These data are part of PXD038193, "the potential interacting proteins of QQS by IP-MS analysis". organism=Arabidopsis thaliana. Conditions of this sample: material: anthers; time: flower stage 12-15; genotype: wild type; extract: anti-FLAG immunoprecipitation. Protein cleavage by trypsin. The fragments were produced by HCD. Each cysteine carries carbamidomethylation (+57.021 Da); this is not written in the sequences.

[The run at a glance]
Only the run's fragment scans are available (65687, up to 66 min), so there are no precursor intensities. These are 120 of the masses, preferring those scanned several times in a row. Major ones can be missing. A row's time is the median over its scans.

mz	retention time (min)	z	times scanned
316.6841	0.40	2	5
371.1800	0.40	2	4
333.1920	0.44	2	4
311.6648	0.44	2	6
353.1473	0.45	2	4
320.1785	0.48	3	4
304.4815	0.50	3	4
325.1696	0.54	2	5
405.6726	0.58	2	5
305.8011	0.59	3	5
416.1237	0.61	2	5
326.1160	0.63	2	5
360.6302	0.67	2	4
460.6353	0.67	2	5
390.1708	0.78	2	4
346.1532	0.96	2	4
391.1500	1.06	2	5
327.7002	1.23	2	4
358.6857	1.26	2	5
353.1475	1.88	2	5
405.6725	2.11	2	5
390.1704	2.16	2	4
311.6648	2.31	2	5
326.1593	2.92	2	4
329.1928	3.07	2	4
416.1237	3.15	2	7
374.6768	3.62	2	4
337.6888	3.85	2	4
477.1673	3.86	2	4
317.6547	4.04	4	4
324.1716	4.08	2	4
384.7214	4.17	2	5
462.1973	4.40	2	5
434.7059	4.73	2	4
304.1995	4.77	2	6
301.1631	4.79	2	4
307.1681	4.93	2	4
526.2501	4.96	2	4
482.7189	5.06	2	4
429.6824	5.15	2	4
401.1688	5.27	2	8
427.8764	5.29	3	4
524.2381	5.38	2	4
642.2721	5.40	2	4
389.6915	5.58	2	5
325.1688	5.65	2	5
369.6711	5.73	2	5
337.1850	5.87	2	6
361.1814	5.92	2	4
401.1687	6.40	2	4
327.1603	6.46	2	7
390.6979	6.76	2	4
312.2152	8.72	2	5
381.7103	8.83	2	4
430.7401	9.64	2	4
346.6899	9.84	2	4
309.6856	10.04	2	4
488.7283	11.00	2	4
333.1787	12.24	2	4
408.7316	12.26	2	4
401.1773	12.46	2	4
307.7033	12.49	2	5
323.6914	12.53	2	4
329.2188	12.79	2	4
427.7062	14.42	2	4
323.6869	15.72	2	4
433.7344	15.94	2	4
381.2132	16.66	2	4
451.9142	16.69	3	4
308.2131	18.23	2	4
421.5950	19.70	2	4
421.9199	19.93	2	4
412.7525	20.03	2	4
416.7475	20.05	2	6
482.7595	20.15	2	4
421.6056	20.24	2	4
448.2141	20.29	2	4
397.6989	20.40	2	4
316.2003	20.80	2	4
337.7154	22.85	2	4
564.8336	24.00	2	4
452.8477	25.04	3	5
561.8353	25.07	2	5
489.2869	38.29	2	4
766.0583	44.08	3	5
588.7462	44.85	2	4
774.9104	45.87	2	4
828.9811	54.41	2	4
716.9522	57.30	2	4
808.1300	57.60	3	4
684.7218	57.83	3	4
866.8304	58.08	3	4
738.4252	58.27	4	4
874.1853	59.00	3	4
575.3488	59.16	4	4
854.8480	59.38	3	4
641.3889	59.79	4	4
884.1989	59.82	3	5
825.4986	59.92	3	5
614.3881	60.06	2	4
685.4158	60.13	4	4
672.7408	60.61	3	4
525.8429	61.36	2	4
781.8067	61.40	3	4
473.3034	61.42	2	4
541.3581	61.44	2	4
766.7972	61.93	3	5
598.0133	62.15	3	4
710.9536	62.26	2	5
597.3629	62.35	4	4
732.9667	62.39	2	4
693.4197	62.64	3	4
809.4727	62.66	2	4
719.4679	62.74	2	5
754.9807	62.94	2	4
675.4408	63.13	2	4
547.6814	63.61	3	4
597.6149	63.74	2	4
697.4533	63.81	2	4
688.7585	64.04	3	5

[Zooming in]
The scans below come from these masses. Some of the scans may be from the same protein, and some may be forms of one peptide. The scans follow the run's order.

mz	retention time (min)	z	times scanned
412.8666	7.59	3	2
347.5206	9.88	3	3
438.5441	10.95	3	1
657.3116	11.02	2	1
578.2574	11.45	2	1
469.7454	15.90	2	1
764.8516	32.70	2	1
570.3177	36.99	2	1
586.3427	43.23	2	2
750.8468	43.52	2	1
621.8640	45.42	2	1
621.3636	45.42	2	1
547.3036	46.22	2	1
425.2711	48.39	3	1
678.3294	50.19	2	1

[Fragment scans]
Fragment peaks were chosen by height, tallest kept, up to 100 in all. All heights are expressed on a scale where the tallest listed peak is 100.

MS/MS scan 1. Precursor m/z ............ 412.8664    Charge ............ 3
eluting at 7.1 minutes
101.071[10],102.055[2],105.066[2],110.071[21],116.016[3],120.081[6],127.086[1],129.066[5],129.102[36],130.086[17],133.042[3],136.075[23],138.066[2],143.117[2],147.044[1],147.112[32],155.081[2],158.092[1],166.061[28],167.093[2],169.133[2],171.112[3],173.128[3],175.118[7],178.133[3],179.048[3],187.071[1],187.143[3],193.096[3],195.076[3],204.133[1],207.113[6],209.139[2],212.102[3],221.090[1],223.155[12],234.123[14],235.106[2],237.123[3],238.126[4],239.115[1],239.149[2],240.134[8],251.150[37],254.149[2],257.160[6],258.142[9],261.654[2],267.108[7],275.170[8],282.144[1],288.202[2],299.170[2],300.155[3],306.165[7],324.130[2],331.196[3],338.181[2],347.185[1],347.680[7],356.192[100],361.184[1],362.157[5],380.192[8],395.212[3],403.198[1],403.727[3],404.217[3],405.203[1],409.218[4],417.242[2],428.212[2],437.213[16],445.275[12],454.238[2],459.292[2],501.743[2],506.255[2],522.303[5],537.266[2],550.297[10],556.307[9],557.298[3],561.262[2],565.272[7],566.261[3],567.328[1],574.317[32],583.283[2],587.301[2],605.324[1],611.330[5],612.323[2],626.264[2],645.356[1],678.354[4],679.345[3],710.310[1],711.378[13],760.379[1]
Matched peaks:
147.112 y1+ +K
331.196 y3+ +PS
459.292 y4+ +K
574.317 y5+ +D
645.356 y6+ +A
760.379 y7+ +D
501.743 y10++ +GAN
537.266 y11++ +A
235.106 b2+ +YA
129.102 y1-H2O+
130.086 y1-NH3+
556.307 y5-H2O+
557.298 y5-NH3+
207.113 a2+
428.212 internal-DKPS
136.075 imm. Y
Suggested sequence: YAGANDADKPSK, 0.99
Protein: Probable ADP-ribosylation factor GTPase-activating protein AGD14 (AGD14, Q8RXE7)

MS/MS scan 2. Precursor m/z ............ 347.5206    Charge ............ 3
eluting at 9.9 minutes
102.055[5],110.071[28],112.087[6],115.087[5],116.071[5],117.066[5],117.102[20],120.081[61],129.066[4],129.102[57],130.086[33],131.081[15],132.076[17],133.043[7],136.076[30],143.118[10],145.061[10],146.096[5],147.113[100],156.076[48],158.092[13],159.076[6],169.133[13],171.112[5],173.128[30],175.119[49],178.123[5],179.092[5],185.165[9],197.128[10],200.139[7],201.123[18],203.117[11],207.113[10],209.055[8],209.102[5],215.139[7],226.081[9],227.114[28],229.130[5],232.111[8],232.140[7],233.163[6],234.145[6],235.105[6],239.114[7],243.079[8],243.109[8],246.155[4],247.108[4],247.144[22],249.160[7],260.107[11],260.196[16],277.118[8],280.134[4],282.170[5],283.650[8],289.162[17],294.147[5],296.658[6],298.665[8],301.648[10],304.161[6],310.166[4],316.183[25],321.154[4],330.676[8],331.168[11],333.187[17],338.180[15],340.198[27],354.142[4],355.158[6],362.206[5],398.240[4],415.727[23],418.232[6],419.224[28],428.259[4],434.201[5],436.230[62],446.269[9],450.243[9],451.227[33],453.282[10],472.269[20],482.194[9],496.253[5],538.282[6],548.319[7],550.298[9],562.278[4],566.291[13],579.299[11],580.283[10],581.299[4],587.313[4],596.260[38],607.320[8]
Matched peaks:
175.119 y1+ +R
246.155 y2+ +A
333.187 y3+ +S
446.269 y4+ +L
239.114 b2+ +TH
354.142 b3+ +D
482.194 b4+ +Q
158.092 y1-NH3+
229.130 y2-NH3+
428.259 y4-H2O+
110.071 imm. H
112.087 imm. R-NH3
Suggested sequence: THDQILSAR, 0.90
Protein: Cytochrome P450 76C1 (CYP76C1, O64636)

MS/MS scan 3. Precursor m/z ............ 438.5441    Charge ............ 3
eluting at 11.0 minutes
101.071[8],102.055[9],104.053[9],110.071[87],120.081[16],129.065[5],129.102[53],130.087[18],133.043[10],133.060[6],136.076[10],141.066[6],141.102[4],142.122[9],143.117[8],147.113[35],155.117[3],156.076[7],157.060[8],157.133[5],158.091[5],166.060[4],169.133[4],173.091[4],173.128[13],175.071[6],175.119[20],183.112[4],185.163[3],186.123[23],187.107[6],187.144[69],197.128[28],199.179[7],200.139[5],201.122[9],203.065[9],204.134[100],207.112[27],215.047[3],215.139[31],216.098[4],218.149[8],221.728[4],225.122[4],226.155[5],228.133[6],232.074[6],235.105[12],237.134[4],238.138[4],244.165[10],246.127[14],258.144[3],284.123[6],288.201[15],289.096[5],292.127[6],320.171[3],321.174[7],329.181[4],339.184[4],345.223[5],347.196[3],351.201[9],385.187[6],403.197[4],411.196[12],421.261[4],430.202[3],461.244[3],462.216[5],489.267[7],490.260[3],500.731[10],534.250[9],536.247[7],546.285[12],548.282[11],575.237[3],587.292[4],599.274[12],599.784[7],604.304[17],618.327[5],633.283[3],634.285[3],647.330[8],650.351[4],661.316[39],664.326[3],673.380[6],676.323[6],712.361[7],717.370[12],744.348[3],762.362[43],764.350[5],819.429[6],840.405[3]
Matched peaks:
147.113 y1+ +K
218.149 y2+ +A
347.196 y3+ +E
462.216 y4+ +D
599.274 y5+ +H
712.361 y6+ +I
840.405 y7+ +Q
500.731 y8++ +C
536.247 y9++ +A
129.102 y1-H2O+
130.087 y1-NH3+
200.139 y2-H2O+
201.122 y2-NH3+
329.181 y3-H2O+
225.122 b2-H2O+
102.055 a1+
215.139 a2+
101.071 imm. Q
110.071 imm. H
133.043 imm. C(cam)
Suggested sequence: ELACQIHDEAK, 0.99
Protein: DEAD-box ATP-dependent RNA helicase 11 (RH11, Q8LA13)

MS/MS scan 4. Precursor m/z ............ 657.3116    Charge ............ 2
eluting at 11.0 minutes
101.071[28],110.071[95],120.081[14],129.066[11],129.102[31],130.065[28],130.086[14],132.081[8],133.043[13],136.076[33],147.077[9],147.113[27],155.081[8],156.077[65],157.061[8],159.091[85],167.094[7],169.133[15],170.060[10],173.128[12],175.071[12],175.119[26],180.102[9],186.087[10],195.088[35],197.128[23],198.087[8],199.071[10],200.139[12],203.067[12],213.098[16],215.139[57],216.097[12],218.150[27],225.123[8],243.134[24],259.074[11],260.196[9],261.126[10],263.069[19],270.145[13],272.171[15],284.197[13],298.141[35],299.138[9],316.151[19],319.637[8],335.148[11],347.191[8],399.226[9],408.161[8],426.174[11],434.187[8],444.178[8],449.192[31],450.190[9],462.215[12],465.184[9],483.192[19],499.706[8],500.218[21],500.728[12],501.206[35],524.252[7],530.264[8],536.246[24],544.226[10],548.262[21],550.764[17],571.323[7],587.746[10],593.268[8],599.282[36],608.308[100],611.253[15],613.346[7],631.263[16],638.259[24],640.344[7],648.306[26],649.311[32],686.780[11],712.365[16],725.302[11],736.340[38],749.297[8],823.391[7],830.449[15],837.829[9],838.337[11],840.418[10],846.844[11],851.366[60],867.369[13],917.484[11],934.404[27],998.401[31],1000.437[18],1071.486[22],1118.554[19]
Same neutral mass as scan 3, in a different charge state and at about the same time. Shared peaks include scan 3's y2+, y3+, y4+, y5+, y6+, y7+, y8++ and y9++.
Matched peaks:
147.113 y1+ +K
218.150 y2+ +A
347.191 y3+ +E
462.215 y4+ +D
599.282 y5+ +H
712.365 y6+ +I
840.418 y7+ +Q
1000.437 y8+ +C
500.728 y8++
1071.486 y9+ +A
536.246 y9++
243.134 b2+ +EL
129.102 y1-H2O+
130.086 y1-NH3+
200.139 y2-H2O+
823.391 y7-NH3+
225.123 b2-H2O+
215.139 a2+
648.306 prec-H2O++
101.071 imm. Q
110.071 imm. H
133.043 imm. C(cam)
Suggested sequence: ELACQIHDEAK, 0.99
Protein: DEAD-box ATP-dependent RNA helicase 11 (RH11, Q8LA13)
Probable co-eluting peptide: DSIM(ox)DSTVNCR/2 at m/z 657.28, with y1+ 175.119, b2+ 203.067, b3+ 316.151, y2+ 335.148, y3+ 449.192, y4+ 548.262, y5+ 649.311, y6+ 736.340, y7+ 851.366, y8+ 998.401

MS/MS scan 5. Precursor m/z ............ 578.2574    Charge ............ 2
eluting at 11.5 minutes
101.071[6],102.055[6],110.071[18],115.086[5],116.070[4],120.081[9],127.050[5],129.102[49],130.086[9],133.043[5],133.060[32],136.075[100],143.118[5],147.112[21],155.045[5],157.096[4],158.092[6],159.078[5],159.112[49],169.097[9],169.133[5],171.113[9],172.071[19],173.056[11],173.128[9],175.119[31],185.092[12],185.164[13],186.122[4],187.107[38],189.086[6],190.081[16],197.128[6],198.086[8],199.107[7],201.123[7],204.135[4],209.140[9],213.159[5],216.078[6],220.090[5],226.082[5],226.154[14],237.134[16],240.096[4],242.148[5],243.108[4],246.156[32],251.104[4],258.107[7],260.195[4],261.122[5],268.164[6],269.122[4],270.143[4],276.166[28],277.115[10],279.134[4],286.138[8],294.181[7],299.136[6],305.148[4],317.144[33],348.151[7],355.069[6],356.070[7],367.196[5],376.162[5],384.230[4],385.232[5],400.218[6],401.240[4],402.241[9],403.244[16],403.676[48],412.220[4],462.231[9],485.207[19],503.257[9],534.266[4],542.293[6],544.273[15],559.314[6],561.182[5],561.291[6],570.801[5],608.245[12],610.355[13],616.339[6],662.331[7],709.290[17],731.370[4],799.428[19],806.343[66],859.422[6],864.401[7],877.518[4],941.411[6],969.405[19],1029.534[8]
Matched peaks:
175.119 y1+ +R
246.156 y2+ +A
608.245 y5+ +CSD
709.290 y6+ +T
806.343 y7+ +P
403.676 y7++
969.405 y8+ +Y
485.207 y8++
187.107 b2+ +SV
158.092 y1-NH3+
169.097 b2-H2O+
159.112 a2+
133.043 imm. C(cam)
136.075 imm. Y
Suggested sequence: SVYPTCSDAR, 0.99
Protein: Oligouridylate-binding protein 1B (UBP1B, Q9LQI9)

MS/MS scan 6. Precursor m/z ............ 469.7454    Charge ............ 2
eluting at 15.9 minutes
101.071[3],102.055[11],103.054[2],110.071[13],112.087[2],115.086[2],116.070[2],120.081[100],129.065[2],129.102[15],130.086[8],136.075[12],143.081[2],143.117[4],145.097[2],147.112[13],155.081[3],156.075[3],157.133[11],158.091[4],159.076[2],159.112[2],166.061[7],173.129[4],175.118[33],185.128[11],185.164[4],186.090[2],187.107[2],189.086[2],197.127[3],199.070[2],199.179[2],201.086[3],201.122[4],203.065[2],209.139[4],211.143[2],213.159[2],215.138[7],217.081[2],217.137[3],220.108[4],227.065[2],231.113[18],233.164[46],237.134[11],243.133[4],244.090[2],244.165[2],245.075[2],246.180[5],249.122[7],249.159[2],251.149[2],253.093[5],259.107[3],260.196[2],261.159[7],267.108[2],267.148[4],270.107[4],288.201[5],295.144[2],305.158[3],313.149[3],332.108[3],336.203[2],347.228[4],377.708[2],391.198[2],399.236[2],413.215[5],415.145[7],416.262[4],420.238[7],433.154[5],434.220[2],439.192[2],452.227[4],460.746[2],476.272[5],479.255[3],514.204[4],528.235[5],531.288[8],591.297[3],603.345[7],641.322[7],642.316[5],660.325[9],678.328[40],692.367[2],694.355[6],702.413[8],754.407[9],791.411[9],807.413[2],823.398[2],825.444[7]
Matched peaks:
147.112 y1+ +K
246.180 y2+ +V
347.228 y3+ +T
476.272 y4+ +E
591.297 y5+ +D
678.328 y6+ +S
791.411 y7+ +L
261.159 b2+ +FL
129.102 y1-H2O+
130.086 y1-NH3+
233.164 a2+
332.108 internal-SDE
433.154 internal-SDET
102.055 imm. E
120.081 imm. F
Suggested sequence: FLSDETVK, 0.99
Protein: glutathione transferase (AXX17_At1g52780, A0A178WND3)

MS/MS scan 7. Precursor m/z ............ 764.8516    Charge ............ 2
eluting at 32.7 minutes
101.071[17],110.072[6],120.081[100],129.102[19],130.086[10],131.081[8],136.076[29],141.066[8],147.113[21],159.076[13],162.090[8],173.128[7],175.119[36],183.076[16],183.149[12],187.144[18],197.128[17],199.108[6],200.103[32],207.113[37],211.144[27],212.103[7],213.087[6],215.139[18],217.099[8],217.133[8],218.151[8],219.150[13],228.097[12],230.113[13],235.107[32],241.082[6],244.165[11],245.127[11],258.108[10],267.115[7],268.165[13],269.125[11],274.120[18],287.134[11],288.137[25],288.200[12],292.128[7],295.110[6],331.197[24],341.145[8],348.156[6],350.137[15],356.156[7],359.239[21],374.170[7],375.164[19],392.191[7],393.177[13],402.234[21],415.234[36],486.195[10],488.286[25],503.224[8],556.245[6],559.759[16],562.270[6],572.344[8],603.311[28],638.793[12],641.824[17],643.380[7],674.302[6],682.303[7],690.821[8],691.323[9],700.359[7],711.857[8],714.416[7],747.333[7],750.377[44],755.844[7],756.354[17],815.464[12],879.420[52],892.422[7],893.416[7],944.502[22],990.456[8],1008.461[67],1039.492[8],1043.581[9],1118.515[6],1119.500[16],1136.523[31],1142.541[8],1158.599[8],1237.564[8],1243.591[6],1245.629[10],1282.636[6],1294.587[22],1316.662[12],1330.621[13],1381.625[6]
Matched peaks:
175.119 y1+ +R
288.200 y2+ +L
359.239 y3+ +A
488.286 y4+ +E
603.311 y5+ +D
750.377 y6+ +F
879.420 y7+ +E
1008.461 y8+ +E
1136.523 y9+ +Q
1237.564 y10+ +T
1294.587 y11+ +G
1381.625 y12+ +S
691.323 y12++
235.107 b2+ +FS
292.128 b3+ +G
393.177 b4+ +T
990.456 y8-H2O+
1118.515 y9-H2O+
1119.500 y9-NH3+
559.759 y9-H2O++
638.793 y11-H2O++
682.303 y12-H2O++
217.099 b2-H2O+
274.120 b3-H2O+
375.164 b4-H2O+
503.224 b5-H2O+
207.113 a2+
755.844 prec-H2O++
131.081 internal-GT-CO
141.066 internal-GT-H2O
159.076 internal-GT
212.103 internal-TQ-H2O
230.113 internal-TQ
258.108 internal-QE
269.125 internal-GTQ-H2O
287.134 internal-GTQ
374.170 internal-SGTQ
101.071 imm. Q
120.081 imm. F
Suggested sequence: FSGTQEEFDEALR, 0.99
Protein: Nuclear cap-binding protein subunit 2 (CBP20, Q9XFD1)

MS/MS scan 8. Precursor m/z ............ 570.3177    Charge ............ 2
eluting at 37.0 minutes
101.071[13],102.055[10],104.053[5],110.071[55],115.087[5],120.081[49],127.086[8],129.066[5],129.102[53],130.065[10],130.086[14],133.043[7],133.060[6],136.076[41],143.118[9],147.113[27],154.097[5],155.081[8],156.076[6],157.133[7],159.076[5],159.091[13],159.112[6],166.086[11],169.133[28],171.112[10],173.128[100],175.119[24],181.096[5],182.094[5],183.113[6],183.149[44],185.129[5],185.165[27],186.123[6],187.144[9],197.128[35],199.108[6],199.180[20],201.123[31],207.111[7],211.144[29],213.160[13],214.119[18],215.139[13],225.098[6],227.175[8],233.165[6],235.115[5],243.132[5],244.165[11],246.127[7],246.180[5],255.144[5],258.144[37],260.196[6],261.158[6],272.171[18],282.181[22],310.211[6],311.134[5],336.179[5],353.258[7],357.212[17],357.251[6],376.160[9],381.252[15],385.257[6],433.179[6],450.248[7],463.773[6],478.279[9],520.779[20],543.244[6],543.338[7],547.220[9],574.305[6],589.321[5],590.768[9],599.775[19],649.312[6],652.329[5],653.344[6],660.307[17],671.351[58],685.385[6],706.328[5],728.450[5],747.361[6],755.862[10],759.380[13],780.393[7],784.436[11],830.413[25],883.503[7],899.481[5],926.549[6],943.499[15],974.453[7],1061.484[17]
Matched peaks:
376.160 y3+ +HGY
433.179 y4+ +G
547.220 y5+ +N
660.307 y6+ +L
759.380 y7+ +V
830.413 y8+ +A
943.499 y9+ +L
520.779 y10++ +P
197.128 b2+ +VP
310.211 b3+ +L
381.252 b4+ +A
883.503 b9-H2O+
169.133 a2+
282.181 internal-PLA
110.071 imm. H
136.076 imm. Y
Suggested sequence: VPLAVLNGHGY, 0.99
Protein: Peroxisome biogenesis protein 7 (PEX7, Q9XF57)

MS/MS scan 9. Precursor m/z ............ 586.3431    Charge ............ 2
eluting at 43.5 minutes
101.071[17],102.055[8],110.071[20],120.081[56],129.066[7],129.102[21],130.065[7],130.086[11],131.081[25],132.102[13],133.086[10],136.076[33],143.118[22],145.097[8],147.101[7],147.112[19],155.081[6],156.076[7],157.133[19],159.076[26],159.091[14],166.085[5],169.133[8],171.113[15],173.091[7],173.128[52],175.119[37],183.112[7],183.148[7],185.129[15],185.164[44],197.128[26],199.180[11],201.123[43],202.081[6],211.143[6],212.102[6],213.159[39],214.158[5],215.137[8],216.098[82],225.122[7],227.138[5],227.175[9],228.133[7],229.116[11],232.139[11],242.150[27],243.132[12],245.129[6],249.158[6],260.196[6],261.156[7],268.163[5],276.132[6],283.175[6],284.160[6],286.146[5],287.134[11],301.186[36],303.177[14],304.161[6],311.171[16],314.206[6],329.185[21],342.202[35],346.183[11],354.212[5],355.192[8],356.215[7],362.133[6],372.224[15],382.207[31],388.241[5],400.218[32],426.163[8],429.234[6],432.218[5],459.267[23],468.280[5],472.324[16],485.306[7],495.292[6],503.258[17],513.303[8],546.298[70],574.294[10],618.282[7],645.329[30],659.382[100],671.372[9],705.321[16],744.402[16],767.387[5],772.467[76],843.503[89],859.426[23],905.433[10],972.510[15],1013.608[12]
Matched peaks:
175.119 y1+ +R
232.139 y2+ +G
346.183 y3+ +N
459.267 y4+ +L
546.298 y5+ +S
659.382 y6+ +L
772.467 y7+ +I
843.503 y8+ +A
1013.608 y10+ +GL
159.076 b2+ +SA
216.098 b3+ +G
329.185 b4+ +L
400.218 b5+ +A
513.303 b6+ +I
311.171 b4-H2O+
382.207 b5-H2O+
495.292 b6-H2O+
131.081 a2+
301.186 a4+
372.224 a5+
485.306 a6+
242.150 internal-AGL
Suggested sequence: SAGLAILSLNGR, 0.99
Protein: Oligouridylate-binding protein 1B (UBP1B, Q9LQI9)
Probable co-eluting peptide: SLLDVADNLGR/2 at m/z 586.82, with b2+ 201.123, b3+ 314.206, b4+ 429.234, y5+ 574.294, y6+ 645.329, y7+ 744.402, y8+ 859.426, y9+ 972.510

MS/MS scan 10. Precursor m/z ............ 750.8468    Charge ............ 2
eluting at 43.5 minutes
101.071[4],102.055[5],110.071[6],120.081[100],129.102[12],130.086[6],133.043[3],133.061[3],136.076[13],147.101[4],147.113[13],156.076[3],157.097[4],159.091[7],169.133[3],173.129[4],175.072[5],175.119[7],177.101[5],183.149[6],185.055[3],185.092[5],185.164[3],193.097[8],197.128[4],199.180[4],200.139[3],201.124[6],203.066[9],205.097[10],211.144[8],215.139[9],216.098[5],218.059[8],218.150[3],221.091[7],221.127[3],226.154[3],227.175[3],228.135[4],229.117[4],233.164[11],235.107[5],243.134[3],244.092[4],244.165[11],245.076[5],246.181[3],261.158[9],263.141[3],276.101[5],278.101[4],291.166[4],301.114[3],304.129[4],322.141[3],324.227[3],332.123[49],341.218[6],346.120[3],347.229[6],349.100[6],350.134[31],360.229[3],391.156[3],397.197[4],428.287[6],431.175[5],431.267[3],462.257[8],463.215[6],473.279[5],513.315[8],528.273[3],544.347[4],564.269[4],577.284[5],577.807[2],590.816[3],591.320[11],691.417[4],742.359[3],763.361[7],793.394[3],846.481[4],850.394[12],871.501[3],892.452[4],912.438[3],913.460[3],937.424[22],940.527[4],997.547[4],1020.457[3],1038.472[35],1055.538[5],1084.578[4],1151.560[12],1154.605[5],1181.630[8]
Matched peaks:
147.113 y1+ +K
246.181 y2+ +V
347.229 y3+ +T
462.257 y4+ +D
577.284 y5+ +D
763.361 y6+ +W
850.394 y7+ +S
937.424 y8+ +S
1038.472 y9+ +T
1151.560 y10+ +L
203.066 b2+ +DS
350.134 b3+ +F
463.215 b4+ +L
564.269 b5+ +T
129.102 y1-H2O+
130.086 y1-NH3+
1020.457 y9-H2O+
185.055 b2-H2O+
332.123 b3-H2O+
175.072 a2+
322.141 a3+
173.129 internal-TV-CO
197.128 internal-LT-H2O
201.124 internal-TV
215.139 internal-LT
233.164 internal-FL-CO
235.107 internal-SF
261.158 internal-FL
431.175 internal-DDTV
120.081 imm. F
159.091 imm. W
Suggested sequence: DSFLTSSWDDTVK, 0.99
Protein: Peroxisome biogenesis protein 7 (PEX7, Q9XF57)

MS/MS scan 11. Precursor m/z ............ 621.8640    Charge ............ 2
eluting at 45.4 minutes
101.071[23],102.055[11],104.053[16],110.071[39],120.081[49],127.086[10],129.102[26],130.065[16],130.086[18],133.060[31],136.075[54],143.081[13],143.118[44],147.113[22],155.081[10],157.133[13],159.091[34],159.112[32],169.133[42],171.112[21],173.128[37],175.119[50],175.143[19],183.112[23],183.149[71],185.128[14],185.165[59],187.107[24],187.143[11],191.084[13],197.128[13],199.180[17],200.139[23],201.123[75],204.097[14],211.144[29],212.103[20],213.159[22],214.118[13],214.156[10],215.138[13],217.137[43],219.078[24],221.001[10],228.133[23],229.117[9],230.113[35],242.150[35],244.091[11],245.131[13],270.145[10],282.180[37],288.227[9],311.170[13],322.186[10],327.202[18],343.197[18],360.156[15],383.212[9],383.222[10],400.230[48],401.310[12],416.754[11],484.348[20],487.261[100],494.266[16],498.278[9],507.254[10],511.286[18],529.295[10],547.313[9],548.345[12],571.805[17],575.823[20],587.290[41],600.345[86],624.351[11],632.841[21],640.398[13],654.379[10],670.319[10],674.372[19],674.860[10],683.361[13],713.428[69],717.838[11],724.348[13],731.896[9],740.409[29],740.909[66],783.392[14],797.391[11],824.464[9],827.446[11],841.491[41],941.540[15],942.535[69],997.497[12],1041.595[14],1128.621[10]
Matched peaks:
175.119 y1+ +R
400.230 y3+ +PQ
487.261 y4+ +S
600.345 y5+ +L
713.428 y6+ +L
841.491 y7+ +Q
942.535 y8+ +T
1041.595 y9+ +V
201.123 b2+ +LS
529.295 b5+ +VTQ
824.464 y7-NH3+
183.112 b2-H2O+
282.180 b3-H2O+
511.286 b5-H2O+
173.128 a2+
343.197 internal-TQL
101.071 imm. Q
Suggested sequence: LSVTQLLSPQR isolated at M+1, 0.99
Protein: Cytochrome P450 76C1 (CYP76C1, O64636)

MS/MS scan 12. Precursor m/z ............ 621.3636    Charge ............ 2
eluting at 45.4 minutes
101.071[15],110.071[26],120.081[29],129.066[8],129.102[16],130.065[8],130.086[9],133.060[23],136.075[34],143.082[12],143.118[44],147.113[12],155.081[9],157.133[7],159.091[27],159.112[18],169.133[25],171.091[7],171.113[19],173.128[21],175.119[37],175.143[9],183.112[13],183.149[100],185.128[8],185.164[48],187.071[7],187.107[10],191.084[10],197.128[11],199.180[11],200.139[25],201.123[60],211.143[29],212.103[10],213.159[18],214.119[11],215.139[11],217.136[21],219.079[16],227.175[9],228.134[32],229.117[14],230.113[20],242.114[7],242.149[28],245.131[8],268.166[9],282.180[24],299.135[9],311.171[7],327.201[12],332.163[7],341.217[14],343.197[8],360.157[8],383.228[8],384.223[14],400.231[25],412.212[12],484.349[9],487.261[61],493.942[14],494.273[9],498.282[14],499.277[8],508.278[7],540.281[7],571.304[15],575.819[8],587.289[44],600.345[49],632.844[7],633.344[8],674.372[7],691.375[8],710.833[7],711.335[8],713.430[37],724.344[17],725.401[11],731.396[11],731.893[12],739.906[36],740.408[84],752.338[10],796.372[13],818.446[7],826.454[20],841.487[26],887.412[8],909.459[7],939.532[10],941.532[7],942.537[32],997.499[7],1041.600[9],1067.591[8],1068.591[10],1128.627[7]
Matched peaks:
175.119 y1+ +R
400.231 y3+ +PQ
487.261 y4+ +S
600.345 y5+ +L
713.430 y6+ +L
841.487 y7+ +Q
942.537 y8+ +T
1041.600 y9+ +V
1128.627 y10+ +S
201.123 b2+ +LS
183.112 b2-H2O+
282.180 b3-H2O+
383.228 b4-H2O+
173.128 a2+
343.197 internal-TQL
101.071 imm. Q
Suggested sequence: LSVTQLLSPQR, 0.99
Protein: Cytochrome P450 76C1 (CYP76C1, O64636)

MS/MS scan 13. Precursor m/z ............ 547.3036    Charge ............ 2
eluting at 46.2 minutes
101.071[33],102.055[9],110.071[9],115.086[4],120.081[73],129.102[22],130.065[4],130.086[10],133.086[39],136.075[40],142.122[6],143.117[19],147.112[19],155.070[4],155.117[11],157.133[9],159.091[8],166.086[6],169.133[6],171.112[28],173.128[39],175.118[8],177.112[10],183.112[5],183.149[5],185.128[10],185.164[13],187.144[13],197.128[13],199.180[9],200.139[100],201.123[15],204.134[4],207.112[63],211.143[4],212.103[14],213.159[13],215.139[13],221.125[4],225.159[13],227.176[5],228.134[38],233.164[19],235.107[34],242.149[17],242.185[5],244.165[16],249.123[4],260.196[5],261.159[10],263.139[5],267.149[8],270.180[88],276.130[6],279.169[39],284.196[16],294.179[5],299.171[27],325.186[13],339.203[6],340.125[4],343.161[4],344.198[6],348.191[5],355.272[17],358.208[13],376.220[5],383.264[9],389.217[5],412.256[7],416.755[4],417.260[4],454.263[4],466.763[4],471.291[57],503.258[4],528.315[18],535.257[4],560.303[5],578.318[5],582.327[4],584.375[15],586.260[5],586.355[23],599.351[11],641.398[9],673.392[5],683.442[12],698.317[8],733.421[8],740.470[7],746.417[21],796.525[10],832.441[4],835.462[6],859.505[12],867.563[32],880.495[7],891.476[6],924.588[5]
Matched peaks:
147.112 y1+ +K
244.165 y2+ +P
358.208 y3+ +N
471.291 y4+ +L
599.351 y5+ +Q
746.417 y6+ +F
859.505 y7+ +L
235.107 b2+ +SF
348.191 b3+ +L
129.102 y1-H2O+
130.086 y1-NH3+
454.263 y4-NH3+
582.327 y5-NH3+
207.112 a2+
325.186 internal-LNP
389.217 internal-LFQ
503.258 internal-FQLN
101.071 imm. Q
120.081 imm. F
Suggested sequence: SFLFQLNPK, 0.99
Protein: Uncharacterized protein (AN1_LOCUS21441, A0A654FYT1)
Probable co-eluting peptide: LTFFPIQTK/2 at m/z 547.82, with b2+ 215.139, y3+ 376.220, y5+ 586.355, y6+ 733.421, y7+ 880.495

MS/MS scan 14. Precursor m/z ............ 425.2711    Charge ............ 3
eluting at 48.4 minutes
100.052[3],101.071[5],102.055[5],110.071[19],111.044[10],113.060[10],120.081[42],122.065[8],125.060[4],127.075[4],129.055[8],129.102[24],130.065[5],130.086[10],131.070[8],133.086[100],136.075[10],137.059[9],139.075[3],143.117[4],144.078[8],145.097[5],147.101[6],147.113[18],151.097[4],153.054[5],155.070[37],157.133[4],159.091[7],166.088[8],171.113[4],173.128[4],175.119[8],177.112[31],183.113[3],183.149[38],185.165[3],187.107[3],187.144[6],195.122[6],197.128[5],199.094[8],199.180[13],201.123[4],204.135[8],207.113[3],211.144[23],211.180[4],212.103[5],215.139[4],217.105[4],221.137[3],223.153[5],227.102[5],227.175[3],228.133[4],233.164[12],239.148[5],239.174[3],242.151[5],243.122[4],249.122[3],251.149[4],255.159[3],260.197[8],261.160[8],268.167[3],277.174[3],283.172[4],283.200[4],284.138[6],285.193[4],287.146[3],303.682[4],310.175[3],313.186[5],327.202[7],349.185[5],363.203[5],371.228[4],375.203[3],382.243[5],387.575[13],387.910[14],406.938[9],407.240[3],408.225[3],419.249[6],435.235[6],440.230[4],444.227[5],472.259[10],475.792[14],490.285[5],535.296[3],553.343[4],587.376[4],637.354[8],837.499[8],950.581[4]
Matched peaks:
147.113 y1+ +K
204.135 y2+ +G
553.343 y5+ +HLV
277.174 y5++
837.499 y8+ +GNI
419.249 y8++
950.581 y9+ +I
475.792 y9++
387.575 y11+++ +PI
211.144 b2+ +LP
129.102 y1-H2O+
130.086 y1-NH3+
187.107 y2-NH3+
285.193 y3-H2O+
183.149 a2+
110.071 imm. H
387.910 y11+++ iso1
Suggested sequence: LPIIGNIHLVGK, 0.99
Protein: Cytochrome P450 76C1 (CYP76C1, O64636)

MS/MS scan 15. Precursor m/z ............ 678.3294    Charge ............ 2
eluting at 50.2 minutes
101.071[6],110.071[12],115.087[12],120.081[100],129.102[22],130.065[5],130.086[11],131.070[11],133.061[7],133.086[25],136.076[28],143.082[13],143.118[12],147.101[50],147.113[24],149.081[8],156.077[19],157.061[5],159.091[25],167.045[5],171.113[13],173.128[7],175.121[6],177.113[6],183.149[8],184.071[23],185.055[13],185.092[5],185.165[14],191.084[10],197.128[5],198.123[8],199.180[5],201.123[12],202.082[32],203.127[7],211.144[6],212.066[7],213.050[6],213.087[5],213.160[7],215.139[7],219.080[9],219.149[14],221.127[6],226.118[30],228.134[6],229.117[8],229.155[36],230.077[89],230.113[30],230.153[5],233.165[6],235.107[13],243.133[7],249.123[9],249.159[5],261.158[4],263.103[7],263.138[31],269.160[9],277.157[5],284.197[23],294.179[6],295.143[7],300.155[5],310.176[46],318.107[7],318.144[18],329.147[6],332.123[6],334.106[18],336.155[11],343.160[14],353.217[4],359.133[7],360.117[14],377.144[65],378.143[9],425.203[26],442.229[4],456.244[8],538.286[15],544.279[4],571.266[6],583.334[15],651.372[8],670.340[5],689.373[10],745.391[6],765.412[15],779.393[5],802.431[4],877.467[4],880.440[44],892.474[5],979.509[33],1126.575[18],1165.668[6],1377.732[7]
Matched peaks:
147.113 y1+ +K
310.176 y2+ +Y
425.203 y3+ +D
538.286 y4+ +L
651.372 y5+ +L
765.412 y6+ +N
880.440 y7+ +D
979.509 y8+ +V
1126.575 y9+ +F
230.077 b2+ +ND
377.144 b3+ +F
129.102 y1-H2O+
130.086 y1-NH3+
212.066 b2-H2O+
213.050 b2-NH3+
359.133 b3-H2O+
360.117 b3-NH3+
202.082 a2+
201.123 internal-LD-CO
228.134 internal-NL
229.117 internal-LD
235.107 internal-DF-CO
263.103 internal-DF
329.147 internal-VDN
343.160 internal-DNL
442.229 internal-VDNL
456.244 internal-DNLL
120.081 imm. F
136.076 imm. Y
Suggested sequence: NDFVDNLLDYK, 0.99
Protein: Cytochrome P450 76C1 (CYP76C1, O64636)

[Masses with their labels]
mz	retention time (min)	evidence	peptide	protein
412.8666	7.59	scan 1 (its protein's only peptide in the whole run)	YAGANDADKPSK	AGD14 (rests on one peptide)
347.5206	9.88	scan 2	THDQILSAR	CYP76C1
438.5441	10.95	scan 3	ELACQIHDEAK	RH11
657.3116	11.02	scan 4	ELACQIHDEAK	RH11
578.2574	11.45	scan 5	SVYPTCSDAR	UBP1B
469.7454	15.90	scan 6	FLSDETVK	glutathione transferase (A0A178WND3)
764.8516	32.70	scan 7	FSGTQEEFDEALR	CBP20
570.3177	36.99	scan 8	VPLAVLNGHGY	PEX7
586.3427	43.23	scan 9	SAGLAILSLNGR	UBP1B
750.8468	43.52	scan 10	DSFLTSSWDDTVK	PEX7
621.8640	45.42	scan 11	LSVTQLLSPQR isolated at M+1	CYP76C1
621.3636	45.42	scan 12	LSVTQLLSPQR	CYP76C1
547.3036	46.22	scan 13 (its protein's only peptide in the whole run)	SFLFQLNPK	Uncharacterized protein (A0A654FYT1) (rests on one peptide)
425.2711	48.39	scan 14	LPIIGNIHLVGK	CYP76C1
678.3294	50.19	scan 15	NDFVDNLLDYK	CYP76C1

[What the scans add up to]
- Scans 2, 11, 12, 14 and 15: 4 peptides of Cytochrome P450 76C1 (CYP76C1, O64636). These scans cover residues 45-56, 97-105, 137-147 and 280-290 of its 512 residues.
- Scans 5 and 9: 2 peptides of Oligouridylate-binding protein 1B (UBP1B, Q9LQI9). These scans cover residues 103-114 and 160-169 of its 419 residues.
- Scans 8 and 10: 2 peptides of Peroxisome biogenesis protein 7 (PEX7, Q9XF57). These scans cover residues 120-132 and 227-237 of its 317 residues.